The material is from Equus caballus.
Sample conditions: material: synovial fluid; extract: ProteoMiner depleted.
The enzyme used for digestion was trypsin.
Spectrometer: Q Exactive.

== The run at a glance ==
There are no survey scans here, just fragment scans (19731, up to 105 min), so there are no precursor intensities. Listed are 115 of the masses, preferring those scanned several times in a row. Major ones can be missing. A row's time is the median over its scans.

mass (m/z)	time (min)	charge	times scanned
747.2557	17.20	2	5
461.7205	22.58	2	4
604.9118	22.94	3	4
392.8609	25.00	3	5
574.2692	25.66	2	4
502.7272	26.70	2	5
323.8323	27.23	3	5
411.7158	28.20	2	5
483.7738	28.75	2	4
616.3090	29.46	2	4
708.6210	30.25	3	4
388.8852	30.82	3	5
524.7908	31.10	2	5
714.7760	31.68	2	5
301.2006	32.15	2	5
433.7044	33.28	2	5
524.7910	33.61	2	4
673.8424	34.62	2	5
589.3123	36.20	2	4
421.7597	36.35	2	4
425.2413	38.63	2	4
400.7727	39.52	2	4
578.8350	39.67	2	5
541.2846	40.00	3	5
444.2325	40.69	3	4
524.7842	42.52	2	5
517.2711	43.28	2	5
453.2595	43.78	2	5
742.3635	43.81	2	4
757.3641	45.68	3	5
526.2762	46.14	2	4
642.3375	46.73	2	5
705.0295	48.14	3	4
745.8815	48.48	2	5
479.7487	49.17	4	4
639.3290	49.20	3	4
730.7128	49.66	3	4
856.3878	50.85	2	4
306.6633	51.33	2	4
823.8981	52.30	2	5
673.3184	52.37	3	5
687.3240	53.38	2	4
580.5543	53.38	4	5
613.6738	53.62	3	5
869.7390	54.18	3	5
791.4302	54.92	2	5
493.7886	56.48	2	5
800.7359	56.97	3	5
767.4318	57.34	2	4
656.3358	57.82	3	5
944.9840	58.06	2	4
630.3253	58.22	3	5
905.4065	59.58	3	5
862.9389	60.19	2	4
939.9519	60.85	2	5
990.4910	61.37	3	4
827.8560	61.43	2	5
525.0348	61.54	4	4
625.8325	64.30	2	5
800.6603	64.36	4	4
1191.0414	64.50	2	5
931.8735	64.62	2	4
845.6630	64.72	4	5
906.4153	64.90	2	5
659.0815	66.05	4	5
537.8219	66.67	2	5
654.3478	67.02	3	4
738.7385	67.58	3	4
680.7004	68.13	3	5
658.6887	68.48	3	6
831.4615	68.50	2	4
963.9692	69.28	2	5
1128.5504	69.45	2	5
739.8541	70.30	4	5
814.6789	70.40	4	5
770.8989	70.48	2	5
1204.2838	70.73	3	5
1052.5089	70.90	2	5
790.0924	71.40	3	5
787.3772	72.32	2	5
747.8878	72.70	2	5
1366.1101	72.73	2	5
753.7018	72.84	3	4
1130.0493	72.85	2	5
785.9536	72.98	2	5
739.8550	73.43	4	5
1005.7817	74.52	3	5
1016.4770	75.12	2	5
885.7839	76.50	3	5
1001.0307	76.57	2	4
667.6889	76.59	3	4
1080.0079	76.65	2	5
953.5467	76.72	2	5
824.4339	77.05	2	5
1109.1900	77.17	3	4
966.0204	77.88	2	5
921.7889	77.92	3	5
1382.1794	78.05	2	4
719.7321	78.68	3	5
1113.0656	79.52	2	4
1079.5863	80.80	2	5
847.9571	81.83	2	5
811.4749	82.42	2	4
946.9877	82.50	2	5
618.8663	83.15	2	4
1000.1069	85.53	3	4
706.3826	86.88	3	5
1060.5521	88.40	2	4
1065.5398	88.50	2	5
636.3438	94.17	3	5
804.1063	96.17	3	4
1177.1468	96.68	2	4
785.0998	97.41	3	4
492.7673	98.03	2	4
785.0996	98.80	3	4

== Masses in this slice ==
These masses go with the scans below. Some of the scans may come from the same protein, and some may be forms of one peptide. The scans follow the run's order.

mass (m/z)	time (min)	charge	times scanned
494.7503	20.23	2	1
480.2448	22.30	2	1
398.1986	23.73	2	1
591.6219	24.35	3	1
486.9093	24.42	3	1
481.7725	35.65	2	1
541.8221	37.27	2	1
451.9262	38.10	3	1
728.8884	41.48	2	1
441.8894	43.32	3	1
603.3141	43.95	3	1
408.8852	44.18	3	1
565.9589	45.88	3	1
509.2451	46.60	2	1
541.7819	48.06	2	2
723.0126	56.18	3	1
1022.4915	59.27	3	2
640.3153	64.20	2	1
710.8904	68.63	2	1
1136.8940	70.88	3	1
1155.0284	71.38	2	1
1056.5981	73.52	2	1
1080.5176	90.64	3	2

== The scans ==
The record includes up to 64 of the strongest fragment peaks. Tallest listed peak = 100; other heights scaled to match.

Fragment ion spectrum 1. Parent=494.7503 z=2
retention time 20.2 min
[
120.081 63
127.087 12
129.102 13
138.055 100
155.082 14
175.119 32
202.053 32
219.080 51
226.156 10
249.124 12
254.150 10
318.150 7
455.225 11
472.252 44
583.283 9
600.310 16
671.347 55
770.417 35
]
Best candidate: AM(ox)VAQPAER (confidence 99%)
Peak assignments:
- 175.119: y1 +R
- 472.252: y4 +PAE
- 600.310: y5 +Q
- 671.347: y6 +A
- 770.417: y7 +V
- 219.080: b2 +AM(ox)
- 318.150: b3 +V
- 455.225: y4-NH3
- 583.283: y5-NH3
- 155.082: b2-CH4SO
- 254.150: b3-CH4SO

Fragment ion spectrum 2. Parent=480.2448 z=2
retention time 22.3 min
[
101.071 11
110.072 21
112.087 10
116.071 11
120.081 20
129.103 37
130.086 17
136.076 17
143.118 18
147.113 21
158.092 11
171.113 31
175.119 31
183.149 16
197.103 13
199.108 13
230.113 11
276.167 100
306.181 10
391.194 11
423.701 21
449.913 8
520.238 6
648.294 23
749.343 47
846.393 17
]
Best candidate: LPTQEDTR (confidence 99%)
Peak assignments:
- 175.119: y1 +R
- 276.167: y2 +T
- 391.194: y3 +D
- 520.238: y4 +E
- 648.294: y5 +Q
- 749.343: y6 +T
- 846.393: y7 +P
- 423.701: y7^2
- 158.092: y1-NH3
- 183.149: a2
- 171.113: internal PT-CO
- 199.108: internal PT
- 230.113: internal TQ
- 101.071: immonium Q
- 112.087: immonium R-NH3

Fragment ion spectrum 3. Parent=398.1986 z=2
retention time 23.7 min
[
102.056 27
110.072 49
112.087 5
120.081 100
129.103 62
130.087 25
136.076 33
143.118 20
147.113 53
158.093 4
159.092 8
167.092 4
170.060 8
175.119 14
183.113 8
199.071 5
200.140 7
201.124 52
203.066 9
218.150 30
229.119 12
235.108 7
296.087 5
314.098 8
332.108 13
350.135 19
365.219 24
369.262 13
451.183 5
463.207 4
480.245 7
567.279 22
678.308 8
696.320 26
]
Best candidate: VESDFAK (confidence 99%)
Peak assignments:
- 147.113: y1 +K
- 218.150: y2 +A
- 365.219: y3 +F
- 480.245: y4 +D
- 567.279: y5 +S
- 696.320: y6 +E
- 229.119: b2 +VE
- 129.103: y1-H2O
- 130.087: y1-NH3
- 200.140: y2-H2O
- 678.308: y6-H2O
- 201.124: a2
- 203.066: internal SD
- 314.098: internal ESD-H2O
- 332.108: internal ESD
- 350.135: internal SDF
- 102.056: immonium E
- 120.081: immonium F

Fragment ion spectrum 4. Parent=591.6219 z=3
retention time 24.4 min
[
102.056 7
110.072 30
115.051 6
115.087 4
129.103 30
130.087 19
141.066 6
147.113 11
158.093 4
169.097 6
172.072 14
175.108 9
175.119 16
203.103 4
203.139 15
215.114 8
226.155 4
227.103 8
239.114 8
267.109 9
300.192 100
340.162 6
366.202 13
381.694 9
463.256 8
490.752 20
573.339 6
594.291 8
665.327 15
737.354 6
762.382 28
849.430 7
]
Best candidate: TTHEKPESTPASC(cam)SLK (confidence 90%)
Peak assignments:
- 147.113: y1 +K
- 594.291: y5
- 665.327: y6 +A
- 762.382: y7 +P
- 381.694: y7^2
- 203.103: b2 +TT
- 340.162: b3 +H
- 129.103: y1-H2O
- 130.087: y1-NH3
- 175.108: a2
- 102.056: immonium E
- 110.072: immonium H

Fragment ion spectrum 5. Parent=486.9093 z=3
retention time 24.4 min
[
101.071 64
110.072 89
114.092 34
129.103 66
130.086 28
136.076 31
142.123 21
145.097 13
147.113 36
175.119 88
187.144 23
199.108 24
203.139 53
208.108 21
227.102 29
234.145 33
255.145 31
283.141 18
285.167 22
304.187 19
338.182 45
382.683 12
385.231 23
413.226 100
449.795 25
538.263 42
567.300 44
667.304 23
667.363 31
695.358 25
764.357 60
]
Best candidate: RQQPGQPEYAER (confidence 99%)
Peak assignments:
- 175.119: y1 +R
- 538.263: y4 +YAE
- 667.304: y5 +E
- 764.357: y6 +P
- 382.683: y6^2
- 285.167: b2 +RQ
- 413.226: b3 +Q
- 567.300: b5 +PG
- 695.358: b6 +Q
- 385.231: a3
- 667.363: a6
- 199.108: internal PE-CO
- 227.102: internal PE
- 283.141: internal QPG
- 101.071: immonium Q
- 136.076: immonium Y

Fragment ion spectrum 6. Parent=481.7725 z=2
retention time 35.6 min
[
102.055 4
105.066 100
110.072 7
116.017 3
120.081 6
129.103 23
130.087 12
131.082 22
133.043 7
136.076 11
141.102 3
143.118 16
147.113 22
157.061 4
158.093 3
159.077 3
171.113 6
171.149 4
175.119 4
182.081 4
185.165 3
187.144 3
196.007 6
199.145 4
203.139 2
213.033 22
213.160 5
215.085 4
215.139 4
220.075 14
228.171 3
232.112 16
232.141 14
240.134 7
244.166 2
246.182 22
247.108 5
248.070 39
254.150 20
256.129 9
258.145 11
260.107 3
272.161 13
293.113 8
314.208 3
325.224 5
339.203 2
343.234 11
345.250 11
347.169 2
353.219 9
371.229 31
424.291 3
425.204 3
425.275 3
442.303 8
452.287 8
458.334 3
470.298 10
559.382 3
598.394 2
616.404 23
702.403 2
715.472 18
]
Best candidate: SC(cam)VGTLVVK (confidence 99%)
Peak assignments:
- 147.113: y1 +K
- 246.182: y2 +V
- 345.250: y3 +V
- 458.334: y4 +L
- 559.382: y5 +T
- 616.404: y6 +G
- 715.472: y7 +V
- 248.070: b2 +SC(cam)
- 129.103: y1-H2O
- 130.087: y1-NH3
- 228.171: y2-H2O
- 598.394: y6-H2O
- 220.075: a2
- 240.134: internal VGT-H2O
- 254.150: internal GTL-H2O
- 258.145: internal VGT
- 272.161: internal GTL
- 314.208: internal TLV
- 371.229: internal VGTL
- 133.043: immonium C(cam)

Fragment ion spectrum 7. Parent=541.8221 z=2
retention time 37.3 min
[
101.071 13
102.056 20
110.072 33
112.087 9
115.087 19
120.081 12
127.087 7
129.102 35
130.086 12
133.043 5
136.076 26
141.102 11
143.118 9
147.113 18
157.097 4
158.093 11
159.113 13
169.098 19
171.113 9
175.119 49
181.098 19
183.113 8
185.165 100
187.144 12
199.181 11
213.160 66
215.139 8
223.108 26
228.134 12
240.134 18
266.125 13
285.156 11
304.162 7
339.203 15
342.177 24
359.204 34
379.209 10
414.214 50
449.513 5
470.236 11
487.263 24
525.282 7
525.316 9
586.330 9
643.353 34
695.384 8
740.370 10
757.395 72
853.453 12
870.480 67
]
Best candidate: VLLNGVQPSR (confidence 99%)
Peak assignments:
- 175.119: y1 +R
- 359.204: y3 +PS
- 487.263: y4 +Q
- 586.330: y5 +V
- 643.353: y6 +G
- 757.395: y7 +N
- 870.480: y8 +L
- 213.160: b2 +VL
- 158.093: y1-NH3
- 342.177: y3-NH3
- 470.236: y4-NH3
- 285.156: y5-NH3^2
- 740.370: y7-NH3
- 853.453: y8-NH3
- 185.165: a2
- 129.102: internal GV-CO
- 157.097: internal GV
- 228.134: internal LN
- 101.071: immonium Q
- 112.087: immonium R-NH3

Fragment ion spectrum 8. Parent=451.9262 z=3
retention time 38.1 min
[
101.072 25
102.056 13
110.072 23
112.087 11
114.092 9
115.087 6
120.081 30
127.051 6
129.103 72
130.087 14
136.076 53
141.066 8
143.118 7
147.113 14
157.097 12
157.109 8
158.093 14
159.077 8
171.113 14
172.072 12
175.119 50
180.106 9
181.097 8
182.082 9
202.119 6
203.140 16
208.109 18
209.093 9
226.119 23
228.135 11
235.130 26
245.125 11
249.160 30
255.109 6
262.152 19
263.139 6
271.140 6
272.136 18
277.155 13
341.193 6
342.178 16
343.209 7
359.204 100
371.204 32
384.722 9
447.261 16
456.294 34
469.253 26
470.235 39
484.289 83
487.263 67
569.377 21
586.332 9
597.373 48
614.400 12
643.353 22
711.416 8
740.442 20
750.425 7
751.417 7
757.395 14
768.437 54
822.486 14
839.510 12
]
Relative to scan 7, this peptide measures about 271.13 Da heavier. The peaks in common include that scan's y1, y3, y4, y5, y6 and y7. Shifted by that mass: that scan's b2 to 484.289 (b4 here).
Best candidate: RDVLLNGVQPSR (confidence 99%)
Peak assignments:
- 175.119: y1 +R
- 262.152: y2 +S
- 359.204: y3 +P
- 180.106: y3^2
- 487.263: y4 +Q
- 586.332: y5 +V
- 643.353: y6 +G
- 757.395: y7 +N
- 272.136: b2 +RD
- 371.204: b3 +V
- 484.289: b4 +L
- 597.373: b5 +L
- 711.416: b6 +N
- 768.437: b7 +G
- 384.722: b7^2
- 157.109: y1-H2O
- 158.093: y1-NH3
- 245.125: y2-NH3
- 341.193: y3-H2O
- 342.178: y3-NH3
- 469.253: y4-H2O
- 470.235: y4-NH3
- 235.130: y4-H2O^2
- 255.109: b2-NH3
- 750.425: b7-H2O
- 751.417: b7-NH3
- 343.209: a3
- 456.294: a4
- 569.377: a5
- 740.442: a7
- 129.103: internal GV-CO
- 157.097: internal GV
- 172.072: internal NG
- 226.119: internal QP
- 228.135: internal LN
- 271.140: internal NGV
- 101.072: immonium Q
- 112.087: immonium R-NH3

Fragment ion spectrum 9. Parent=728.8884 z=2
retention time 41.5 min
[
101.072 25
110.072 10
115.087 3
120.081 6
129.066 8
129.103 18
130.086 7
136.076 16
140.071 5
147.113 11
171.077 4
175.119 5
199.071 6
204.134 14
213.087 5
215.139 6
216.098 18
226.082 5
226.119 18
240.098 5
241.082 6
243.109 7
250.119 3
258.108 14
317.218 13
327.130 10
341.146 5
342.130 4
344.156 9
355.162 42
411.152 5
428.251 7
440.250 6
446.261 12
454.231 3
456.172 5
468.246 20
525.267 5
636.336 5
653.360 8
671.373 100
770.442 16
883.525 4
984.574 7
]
Best candidate: TNQETLVPQEIGK (confidence 99%)
Peak assignments:
- 147.113: y1 +K
- 204.134: y2 +G
- 317.218: y3 +I
- 446.261: y4 +E
- 671.373: y6 +PQ
- 770.442: y7 +V
- 883.525: y8 +L
- 984.574: y9 +T
- 216.098: b2 +TN
- 344.156: b3 +Q
- 129.103: y1-H2O
- 130.086: y1-NH3
- 428.251: y4-H2O
- 653.360: y6-H2O
- 199.071: b2-NH3
- 327.130: b3-NH3
- 456.172: b4-NH3
- 215.139: internal TL
- 226.119: internal PQ
- 240.098: internal QE-H2O
- 243.109: internal NQ
- 258.108: internal QE
- 355.162: internal PQE
- 454.231: internal VPQE
- 468.246: internal PQEI
- 525.267: internal PQEIG
- 101.072: immonium Q

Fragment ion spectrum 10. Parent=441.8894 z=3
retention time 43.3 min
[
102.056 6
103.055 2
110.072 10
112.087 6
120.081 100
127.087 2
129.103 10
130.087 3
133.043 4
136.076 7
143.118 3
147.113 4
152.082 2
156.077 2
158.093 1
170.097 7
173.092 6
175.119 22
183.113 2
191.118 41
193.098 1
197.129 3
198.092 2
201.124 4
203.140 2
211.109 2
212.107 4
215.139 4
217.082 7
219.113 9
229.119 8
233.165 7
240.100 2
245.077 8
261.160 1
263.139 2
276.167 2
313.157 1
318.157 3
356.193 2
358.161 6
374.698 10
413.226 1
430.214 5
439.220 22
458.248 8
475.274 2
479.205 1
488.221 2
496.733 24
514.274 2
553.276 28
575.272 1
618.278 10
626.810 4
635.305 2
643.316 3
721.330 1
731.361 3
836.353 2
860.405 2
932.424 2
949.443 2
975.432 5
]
Best candidate: AFIDELC(cam)GSRR (confidence 99%)
Peak assignments:
- 175.119: y1 +R
- 475.274: y4 +GSR
- 635.305: y5 +C(cam)
- 318.157: y5^2
- 374.698: y6^2 +L
- 439.220: y7^2 +E
- 496.733: y8^2 +D
- 553.276: y9^2 +I
- 626.810: y10^2 +F
- 219.113: b2 +AF
- 575.272: b10^2
- 158.093: y1-NH3
- 458.248: y4-NH3
- 618.278: y5-NH3
- 731.361: y6-NH3
- 860.405: y7-NH3
- 430.214: y7-H2O^2
- 488.221: y8-NH3^2
- 975.432: b9-H2O
- 191.118: a2
- 201.124: internal ID-CO
- 217.082: internal DE-CO
- 229.119: internal ID
- 233.165: internal FI-CO
- 245.077: internal DE
- 261.160: internal FI
- 358.161: internal IDE
- 102.056: immonium E
- 112.087: immonium R-NH3
- 120.081: immonium F
- 133.043: immonium C(cam)

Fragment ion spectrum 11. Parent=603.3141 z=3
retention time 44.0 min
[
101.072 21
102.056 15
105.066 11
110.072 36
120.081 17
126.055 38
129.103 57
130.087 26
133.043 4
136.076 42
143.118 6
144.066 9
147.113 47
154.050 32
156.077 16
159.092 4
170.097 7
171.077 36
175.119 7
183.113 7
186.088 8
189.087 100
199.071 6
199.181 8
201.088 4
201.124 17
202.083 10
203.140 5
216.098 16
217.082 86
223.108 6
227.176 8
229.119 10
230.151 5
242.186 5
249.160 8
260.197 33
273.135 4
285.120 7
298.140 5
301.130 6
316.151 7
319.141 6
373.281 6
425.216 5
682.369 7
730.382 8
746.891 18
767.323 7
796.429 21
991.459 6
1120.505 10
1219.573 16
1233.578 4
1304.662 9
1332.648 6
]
Best candidate: SEVEQQRDFTSQILK (confidence 90%)
Peak assignments:
- 147.113: y1 +K
- 260.197: y2 +L
- 373.281: y3 +I
- 682.369: y11^2
- 746.891: y12^2 +E
- 796.429: y13^2 +V
- 217.082: b2 +SE
- 316.151: b3 +V
- 129.103: y1-H2O
- 130.087: y1-NH3
- 242.186: y2-H2O
- 199.071: b2-H2O
- 298.140: b3-H2O
- 189.087: a2
- 199.181: internal IL-CO
- 201.124: internal EV-CO
- 216.098: internal SQ
- 227.176: internal IL
- 229.119: internal EV
- 101.072: immonium Q
- 102.056: immonium E
- 120.081: immonium F

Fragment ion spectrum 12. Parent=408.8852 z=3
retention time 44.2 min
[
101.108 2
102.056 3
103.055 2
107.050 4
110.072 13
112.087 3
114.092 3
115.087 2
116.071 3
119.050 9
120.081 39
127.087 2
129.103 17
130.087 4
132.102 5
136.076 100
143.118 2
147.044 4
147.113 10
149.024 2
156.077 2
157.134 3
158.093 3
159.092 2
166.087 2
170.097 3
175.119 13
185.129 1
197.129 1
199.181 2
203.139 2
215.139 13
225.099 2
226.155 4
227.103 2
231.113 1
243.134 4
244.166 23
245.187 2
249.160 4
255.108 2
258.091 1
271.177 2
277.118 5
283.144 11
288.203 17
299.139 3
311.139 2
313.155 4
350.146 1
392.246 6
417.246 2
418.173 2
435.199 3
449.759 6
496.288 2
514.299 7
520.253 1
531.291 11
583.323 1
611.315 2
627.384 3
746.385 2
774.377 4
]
Best candidate: YYDRLPELR (confidence 98%)
Peak assignments:
- 175.119: y1 +R
- 288.203: y2 +L
- 417.246: y3 +E
- 514.299: y4 +P
- 627.384: y5 +L
- 392.246: y6^2 +R
- 449.759: y7^2 +D
- 531.291: y8^2 +Y
- 158.093: y1-NH3
- 271.177: y2-NH3
- 496.288: y4-H2O
- 299.139: a2
- 215.139: internal EL-CO
- 227.103: internal PE
- 243.134: internal EL
- 435.199: internal YDR
- 102.056: immonium E
- 112.087: immonium R-NH3
- 136.076: immonium Y

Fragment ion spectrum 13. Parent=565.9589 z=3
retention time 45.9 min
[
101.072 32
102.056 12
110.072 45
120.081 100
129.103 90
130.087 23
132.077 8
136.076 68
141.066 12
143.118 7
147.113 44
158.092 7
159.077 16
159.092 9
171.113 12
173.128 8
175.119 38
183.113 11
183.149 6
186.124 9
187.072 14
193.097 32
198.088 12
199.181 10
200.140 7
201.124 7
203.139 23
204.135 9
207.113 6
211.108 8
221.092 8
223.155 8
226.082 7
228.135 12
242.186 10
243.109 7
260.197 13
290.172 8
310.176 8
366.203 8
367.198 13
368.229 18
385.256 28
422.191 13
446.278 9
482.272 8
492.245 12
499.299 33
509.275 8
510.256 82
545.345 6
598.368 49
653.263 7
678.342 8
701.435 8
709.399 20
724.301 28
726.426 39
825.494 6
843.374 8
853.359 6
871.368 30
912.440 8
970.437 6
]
Best candidate: GQQHSDAFVQVNPLR (confidence 99%)
Peak assignments:
- 175.119: y1 +R
- 385.256: y3 +PL
- 499.299: y4 +N
- 598.368: y5 +V
- 726.426: y6 +Q
- 825.494: y7 +V
- 653.263: b6
- 724.301: b7 +A
- 871.368: b8 +F
- 970.437: b9 +V
- 368.229: y3-NH3
- 482.272: y4-NH3
- 709.399: y6-NH3
- 853.359: b8-H2O
- 158.092: a2
- 843.374: a8
- 101.072: immonium Q
- 110.072: immonium H
- 120.081: immonium F

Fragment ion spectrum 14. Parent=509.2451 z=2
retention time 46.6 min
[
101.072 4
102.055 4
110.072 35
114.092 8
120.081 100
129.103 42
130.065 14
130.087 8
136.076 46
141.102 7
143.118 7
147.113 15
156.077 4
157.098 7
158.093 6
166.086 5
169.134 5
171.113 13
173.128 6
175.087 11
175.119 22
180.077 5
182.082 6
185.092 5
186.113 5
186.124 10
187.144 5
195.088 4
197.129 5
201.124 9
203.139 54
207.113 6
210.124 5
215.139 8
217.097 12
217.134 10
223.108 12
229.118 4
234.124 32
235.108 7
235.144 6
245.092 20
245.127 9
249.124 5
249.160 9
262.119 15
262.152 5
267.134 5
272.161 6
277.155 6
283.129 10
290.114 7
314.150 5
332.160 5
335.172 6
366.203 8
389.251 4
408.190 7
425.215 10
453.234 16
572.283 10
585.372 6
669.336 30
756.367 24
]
Best candidate: NFSPFYSR (confidence 99%)
Peak assignments:
- 175.119: y1 +R
- 262.152: y2 +S
- 425.215: y3 +Y
- 572.283: y4 +F
- 669.336: y5 +P
- 335.172: y5^2
- 756.367: y6 +S
- 262.119: b2 +NF
- 158.093: y1-NH3
- 245.127: y2-NH3
- 408.190: y3-NH3
- 245.092: b2-NH3
- 234.124: a2
- 157.098: internal SP-CO
- 185.092: internal SP
- 207.113: internal FS-CO
- 217.097: internal FS-H2O
- 235.108: internal FS
- 314.150: internal FSP-H2O
- 332.160: internal FSP
- 120.081: immonium F
- 136.076: immonium Y

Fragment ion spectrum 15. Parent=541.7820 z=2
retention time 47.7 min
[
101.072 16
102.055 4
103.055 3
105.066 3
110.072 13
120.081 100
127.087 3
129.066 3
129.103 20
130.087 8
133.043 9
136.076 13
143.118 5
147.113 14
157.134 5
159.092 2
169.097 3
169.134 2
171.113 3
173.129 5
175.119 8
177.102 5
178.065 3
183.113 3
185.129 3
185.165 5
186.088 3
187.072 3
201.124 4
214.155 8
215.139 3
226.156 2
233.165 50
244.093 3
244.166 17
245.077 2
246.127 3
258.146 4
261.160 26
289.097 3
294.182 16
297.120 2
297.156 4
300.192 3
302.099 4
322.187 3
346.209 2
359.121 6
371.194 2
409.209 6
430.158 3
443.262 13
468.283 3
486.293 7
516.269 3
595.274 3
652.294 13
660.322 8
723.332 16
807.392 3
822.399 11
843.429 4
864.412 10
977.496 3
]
Best candidate: FLVAGGEDFK (confidence 99%)
Peak assignments:
- 147.113: y1 +K
- 294.182: y2 +F
- 409.209: y3 +D
- 595.274: y5 +GE
- 652.294: y6 +G
- 723.332: y7 +A
- 822.399: y8 +V
- 261.160: b2 +FL
- 129.103: y1-H2O
- 130.087: y1-NH3
- 233.165: a2
- 101.072: internal AG-CO
- 129.066: internal AG
- 143.118: internal VA-CO
- 171.113: internal VA
- 186.088: internal AGG
- 187.072: internal GE
- 244.093: internal GGE
- 245.077: internal ED
- 302.099: internal GED
- 359.121: internal GGED
- 102.055: immonium E
- 120.081: immonium F

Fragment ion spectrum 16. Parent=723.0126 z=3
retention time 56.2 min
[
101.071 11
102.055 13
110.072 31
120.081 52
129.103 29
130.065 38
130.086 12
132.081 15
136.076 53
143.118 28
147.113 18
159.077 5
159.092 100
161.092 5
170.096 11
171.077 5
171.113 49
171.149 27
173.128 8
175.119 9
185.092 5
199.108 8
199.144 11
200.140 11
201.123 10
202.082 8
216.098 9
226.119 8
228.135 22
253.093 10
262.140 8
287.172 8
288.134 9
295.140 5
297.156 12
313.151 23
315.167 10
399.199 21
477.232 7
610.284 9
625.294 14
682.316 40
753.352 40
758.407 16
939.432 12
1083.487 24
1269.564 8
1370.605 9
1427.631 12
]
Best candidate: LGGSPTNLGTWGSWAGPEHDK (confidence 99%)
Peak assignments:
- 147.113: y1 +K
- 262.140: y2 +D
- 399.199: y3 +H
- 625.294: y5 +PE
- 313.151: y5^2
- 682.316: y6 +G
- 753.352: y7 +A
- 939.432: y8 +W
- 1083.487: y10 +GS
- 1269.564: y11 +W
- 1370.605: y12 +T
- 1427.631: y13 +G
- 171.113: b2 +LG
- 228.135: b3 +G
- 315.167: b4 +S
- 129.103: y1-H2O
- 130.086: y1-NH3
- 297.156: b4-H2O
- 610.284: b7-NH3
- 143.118: a2
- 200.140: a3
- 287.172: a4
- 159.077: internal GT
- 185.092: internal SP
- 199.108: internal PT
- 202.082: internal GGS
- 216.098: internal TN
- 226.119: internal AGP
- 253.093: internal HD
- 288.134: internal TW
- 102.055: immonium E
- 110.072: immonium H
- 159.092: immonium W

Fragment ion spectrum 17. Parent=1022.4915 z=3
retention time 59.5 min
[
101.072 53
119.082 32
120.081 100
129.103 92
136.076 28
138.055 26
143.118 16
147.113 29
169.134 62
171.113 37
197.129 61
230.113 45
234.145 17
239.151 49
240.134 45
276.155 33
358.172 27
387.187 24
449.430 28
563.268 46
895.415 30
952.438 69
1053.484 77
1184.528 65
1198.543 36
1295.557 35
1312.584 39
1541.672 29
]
Best candidate: QKPDGVFQEDAPVITQQMTGGFQSAEEK (confidence 90%)
Peak assignments:
- 147.113: y1 +K
- 276.155: y2 +E
- 563.268: y5 +SAE
- 895.415: y8 +GFQ
- 952.438: y9 +G
- 1053.484: y10 +T
- 1184.528: y11 +M
- 1312.584: y12 +Q
- 129.103: y1-H2O
- 387.187: y3-H2O
- 1295.557: y12-NH3
- 239.151: b2-H2O
- 240.134: b2-NH3
- 120.081: b2-H2O^2
- 1198.543: b11-NH3
- 101.072: a1
- 169.134: internal PV-CO
- 197.129: internal PV
- 230.113: internal TQ
- 358.172: internal TQQ

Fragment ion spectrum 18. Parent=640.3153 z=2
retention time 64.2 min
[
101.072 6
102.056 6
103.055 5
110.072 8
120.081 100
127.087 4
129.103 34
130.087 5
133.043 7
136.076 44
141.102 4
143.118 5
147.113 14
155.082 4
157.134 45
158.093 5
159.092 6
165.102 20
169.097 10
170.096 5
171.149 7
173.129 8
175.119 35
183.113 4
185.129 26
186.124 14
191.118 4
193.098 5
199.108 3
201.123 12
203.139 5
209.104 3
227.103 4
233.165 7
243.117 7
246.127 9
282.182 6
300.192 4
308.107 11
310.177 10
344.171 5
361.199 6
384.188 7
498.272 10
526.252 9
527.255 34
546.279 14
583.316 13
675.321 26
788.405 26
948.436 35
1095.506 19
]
Best candidate: ALFC(cam)LENAWR (confidence 99%)
Peak assignments:
- 175.119: y1 +R
- 361.199: y2 +W
- 546.279: y4 +NA
- 675.321: y5 +E
- 788.405: y6 +L
- 948.436: y7 +C(cam)
- 1095.506: y8 +F
- 185.129: b2 +AL
- 158.093: y1-NH3
- 344.171: y2-NH3
- 157.134: a2
- 308.107: internal FC(cam)
- 102.056: immonium E
- 120.081: immonium F
- 133.043: immonium C(cam)
- 159.092: immonium W

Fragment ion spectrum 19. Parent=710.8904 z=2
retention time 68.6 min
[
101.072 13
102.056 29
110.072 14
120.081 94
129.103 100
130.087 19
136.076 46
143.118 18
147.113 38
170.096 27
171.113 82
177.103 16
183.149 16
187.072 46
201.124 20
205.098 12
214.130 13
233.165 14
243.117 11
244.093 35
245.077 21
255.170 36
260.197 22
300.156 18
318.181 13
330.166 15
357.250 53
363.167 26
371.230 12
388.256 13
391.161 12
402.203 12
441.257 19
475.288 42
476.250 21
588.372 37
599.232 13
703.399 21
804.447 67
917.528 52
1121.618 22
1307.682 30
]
Best candidate: IGEGFLTDLSQLK (confidence 99%)
Peak assignments:
- 147.113: y1 +K
- 260.197: y2 +L
- 388.256: y3 +Q
- 475.288: y4 +S
- 588.372: y5 +L
- 703.399: y6 +D
- 804.447: y7 +T
- 917.528: y8 +L
- 1121.618: y10 +GF
- 1307.682: y12 +GE
- 171.113: b2 +IG
- 300.156: b3 +E
- 129.103: y1-H2O
- 130.087: y1-NH3
- 371.230: y3-NH3
- 143.118: a2
- 177.103: internal GF-CO
- 187.072: internal GE
- 201.124: internal LS
- 205.098: internal GF
- 244.093: internal GEG
- 318.181: internal GFL
- 330.166: internal LTD
- 391.161: internal GEGF
- 101.072: immonium Q
- 102.056: immonium E
- 120.081: immonium F

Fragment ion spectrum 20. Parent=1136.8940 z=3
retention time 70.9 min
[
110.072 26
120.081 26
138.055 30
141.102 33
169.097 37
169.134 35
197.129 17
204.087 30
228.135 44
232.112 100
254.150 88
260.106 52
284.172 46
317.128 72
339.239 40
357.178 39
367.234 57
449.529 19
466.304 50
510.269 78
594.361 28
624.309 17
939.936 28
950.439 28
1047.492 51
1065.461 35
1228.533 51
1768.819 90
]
Best candidate: C(cam)VGFGAVQEVPVGLVQPASATLYDYYNPEHK (confidence 90%)
Peak assignments:
- 284.172: y2 +HK
- 510.269: y4 +PE
- 624.309: y5 +N
- 950.439: y7 +YY
- 1065.461: y8 +D
- 1228.533: y9 +Y
- 1768.819: y15
- 260.106: b2 +C(cam)V
- 317.128: b3 +G
- 1047.492: b10
- 939.936: y16-H2O^2
- 232.112: a2
- 141.102: internal PA-CO
- 169.097: internal PA
- 169.134: internal VP-CO
- 197.129: internal VP
- 228.135: internal VQ
- 254.150: internal PVG
- 357.178: internal VQE
- 367.234: internal PVGL
- 466.304: internal PVGLV
- 594.361: internal PVGLVQ
- 110.072: immonium H
- 120.081: immonium F

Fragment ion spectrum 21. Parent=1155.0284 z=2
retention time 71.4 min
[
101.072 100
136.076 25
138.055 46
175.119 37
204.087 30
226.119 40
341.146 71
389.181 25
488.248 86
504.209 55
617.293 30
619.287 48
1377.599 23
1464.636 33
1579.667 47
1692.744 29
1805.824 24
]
Best candidate: DPQYLLDSNSWIEEMPSER (confidence 99%)
Peak assignments:
- 175.119: y1 +R
- 488.248: y4 +PSE
- 619.287: y5 +M
- 1377.599: y11
- 1464.636: y12 +S
- 1579.667: y13 +D
- 1692.744: y14 +L
- 1805.824: y15 +L
- 341.146: b3 +DPQ
- 504.209: b4 +Y
- 617.293: b5 +L
- 226.119: internal PQ
- 389.181: internal PQY
- 101.072: immonium Q
- 136.076: immonium Y

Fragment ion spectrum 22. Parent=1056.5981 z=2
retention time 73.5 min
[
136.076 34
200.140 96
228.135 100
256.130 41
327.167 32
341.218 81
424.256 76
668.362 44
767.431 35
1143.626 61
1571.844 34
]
Best candidate: NLLTVTVEVPVESAALVTEK (confidence 60%)
Peak assignments:
- 1143.626: y11
- 1571.844: y15
- 228.135: b2 +NL
- 341.218: b3 +L
- 424.256: b4-H2O
- 200.140: a2

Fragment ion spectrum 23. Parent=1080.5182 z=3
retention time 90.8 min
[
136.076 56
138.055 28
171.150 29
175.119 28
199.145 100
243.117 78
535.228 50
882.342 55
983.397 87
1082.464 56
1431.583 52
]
Best candidate: VVITEIDPINALQAAMEGYEVTTMDEAC(cam)R (confidence 90%)
Peak assignments:
- 175.119: y1 +R
- 535.228: y4 +EAC(cam)
- 882.342: y7 +TMD
- 983.397: y8 +T
- 1082.464: y9 +V
- 1431.583: y12 +GYE
- 199.145: b2 +VV
- 171.150: a2
- 136.076: immonium Y

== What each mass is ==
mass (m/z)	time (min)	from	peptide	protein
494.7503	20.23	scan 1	AM(ox)VAQPAER	NIBAN1
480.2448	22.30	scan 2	LPTQEDTR	CCDC22
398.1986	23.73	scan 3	VESDFAK	P4HB
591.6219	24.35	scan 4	TTHEKPESTPASC(cam)SLK	NIBAN1
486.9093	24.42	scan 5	RQQPGQPEYAER	VASP
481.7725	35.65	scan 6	SC(cam)VGTLVVK	Complement C3 (A0A9L0RG95)
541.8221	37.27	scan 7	VLLNGVQPSR	Complement C3 (A0A9L0RG95)
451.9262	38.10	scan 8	RDVLLNGVQPSR	Complement C3 (A0A9L0RG95)
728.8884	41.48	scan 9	TNQETLVPQEIGK	NIBAN1
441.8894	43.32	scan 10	AFIDELC(cam)GSRR	ECM1
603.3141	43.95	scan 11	SEVEQQRDFTSQILK	NIBAN1
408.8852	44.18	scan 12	YYDRLPELR	PYGB
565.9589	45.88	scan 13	GQQHSDAFVQVNPLR	glutathione transferase (A0A5F5PNV1)
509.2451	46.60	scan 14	NFSPFYSR	NIBAN1
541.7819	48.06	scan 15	FLVAGGEDFK	STRAP
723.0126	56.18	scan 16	LGGSPTNLGTWGSWAGPEHDK	PRKCSH
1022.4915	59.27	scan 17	QKPDGVFQEDAPVITQQMTGGFQSAEEK	a variant or close relative of Complement C3 (A0A9L0RG95)
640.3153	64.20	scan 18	ALFC(cam)LENAWR	Pregnancy zone protein (F6REX3)
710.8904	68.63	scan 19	IGEGFLTDLSQLK	PYGB
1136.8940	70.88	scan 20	C(cam)VGFGAVQEVPVGLVQPASATLYDYYNPEHK	C4a anaphylatoxin (A0A9L0R7H5)
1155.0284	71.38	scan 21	DPQYLLDSNSWIEEMPSER	C4a anaphylatoxin (A0A9L0R7H5)
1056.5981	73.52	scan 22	NLLTVTVEVPVESAALVTEK (uncertain)	NIBAN1, if the peptide is right
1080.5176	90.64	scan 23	VVITEIDPINALQAAMEGYEVTTMDEAC(cam)R	adenosylhomocysteinase (A0A3Q2HUY8)

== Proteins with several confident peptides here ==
- Scans 1, 4, 9, 11 and 14: 5 peptides of Niban apoptosis regulator 1 (NIBAN1, A0A9L0THA7). These scans cover residues 27-34, 46-60, 329-337, 695-710 and 735-747 of its 937 residues. Scan 22 may belong here too.
- Scans 6, 7, 8 and 17: 4 peptides of Complement C3 (C3, A0A9L0RG95) or of its close relatives.
- Scans 12 and 19: 2 peptides of Alpha-1,4 glucan phosphorylase (PYGB, F6ZD04). These scans cover residues 508-520 and 732-740 of its 843 residues.
- Scans 20 and 21: 2 peptides of C4a anaphylatoxin (LOC100059239, A0A9L0R7H5). These scans cover residues 1535-1565 and 1698-1716 of its 1744 residues.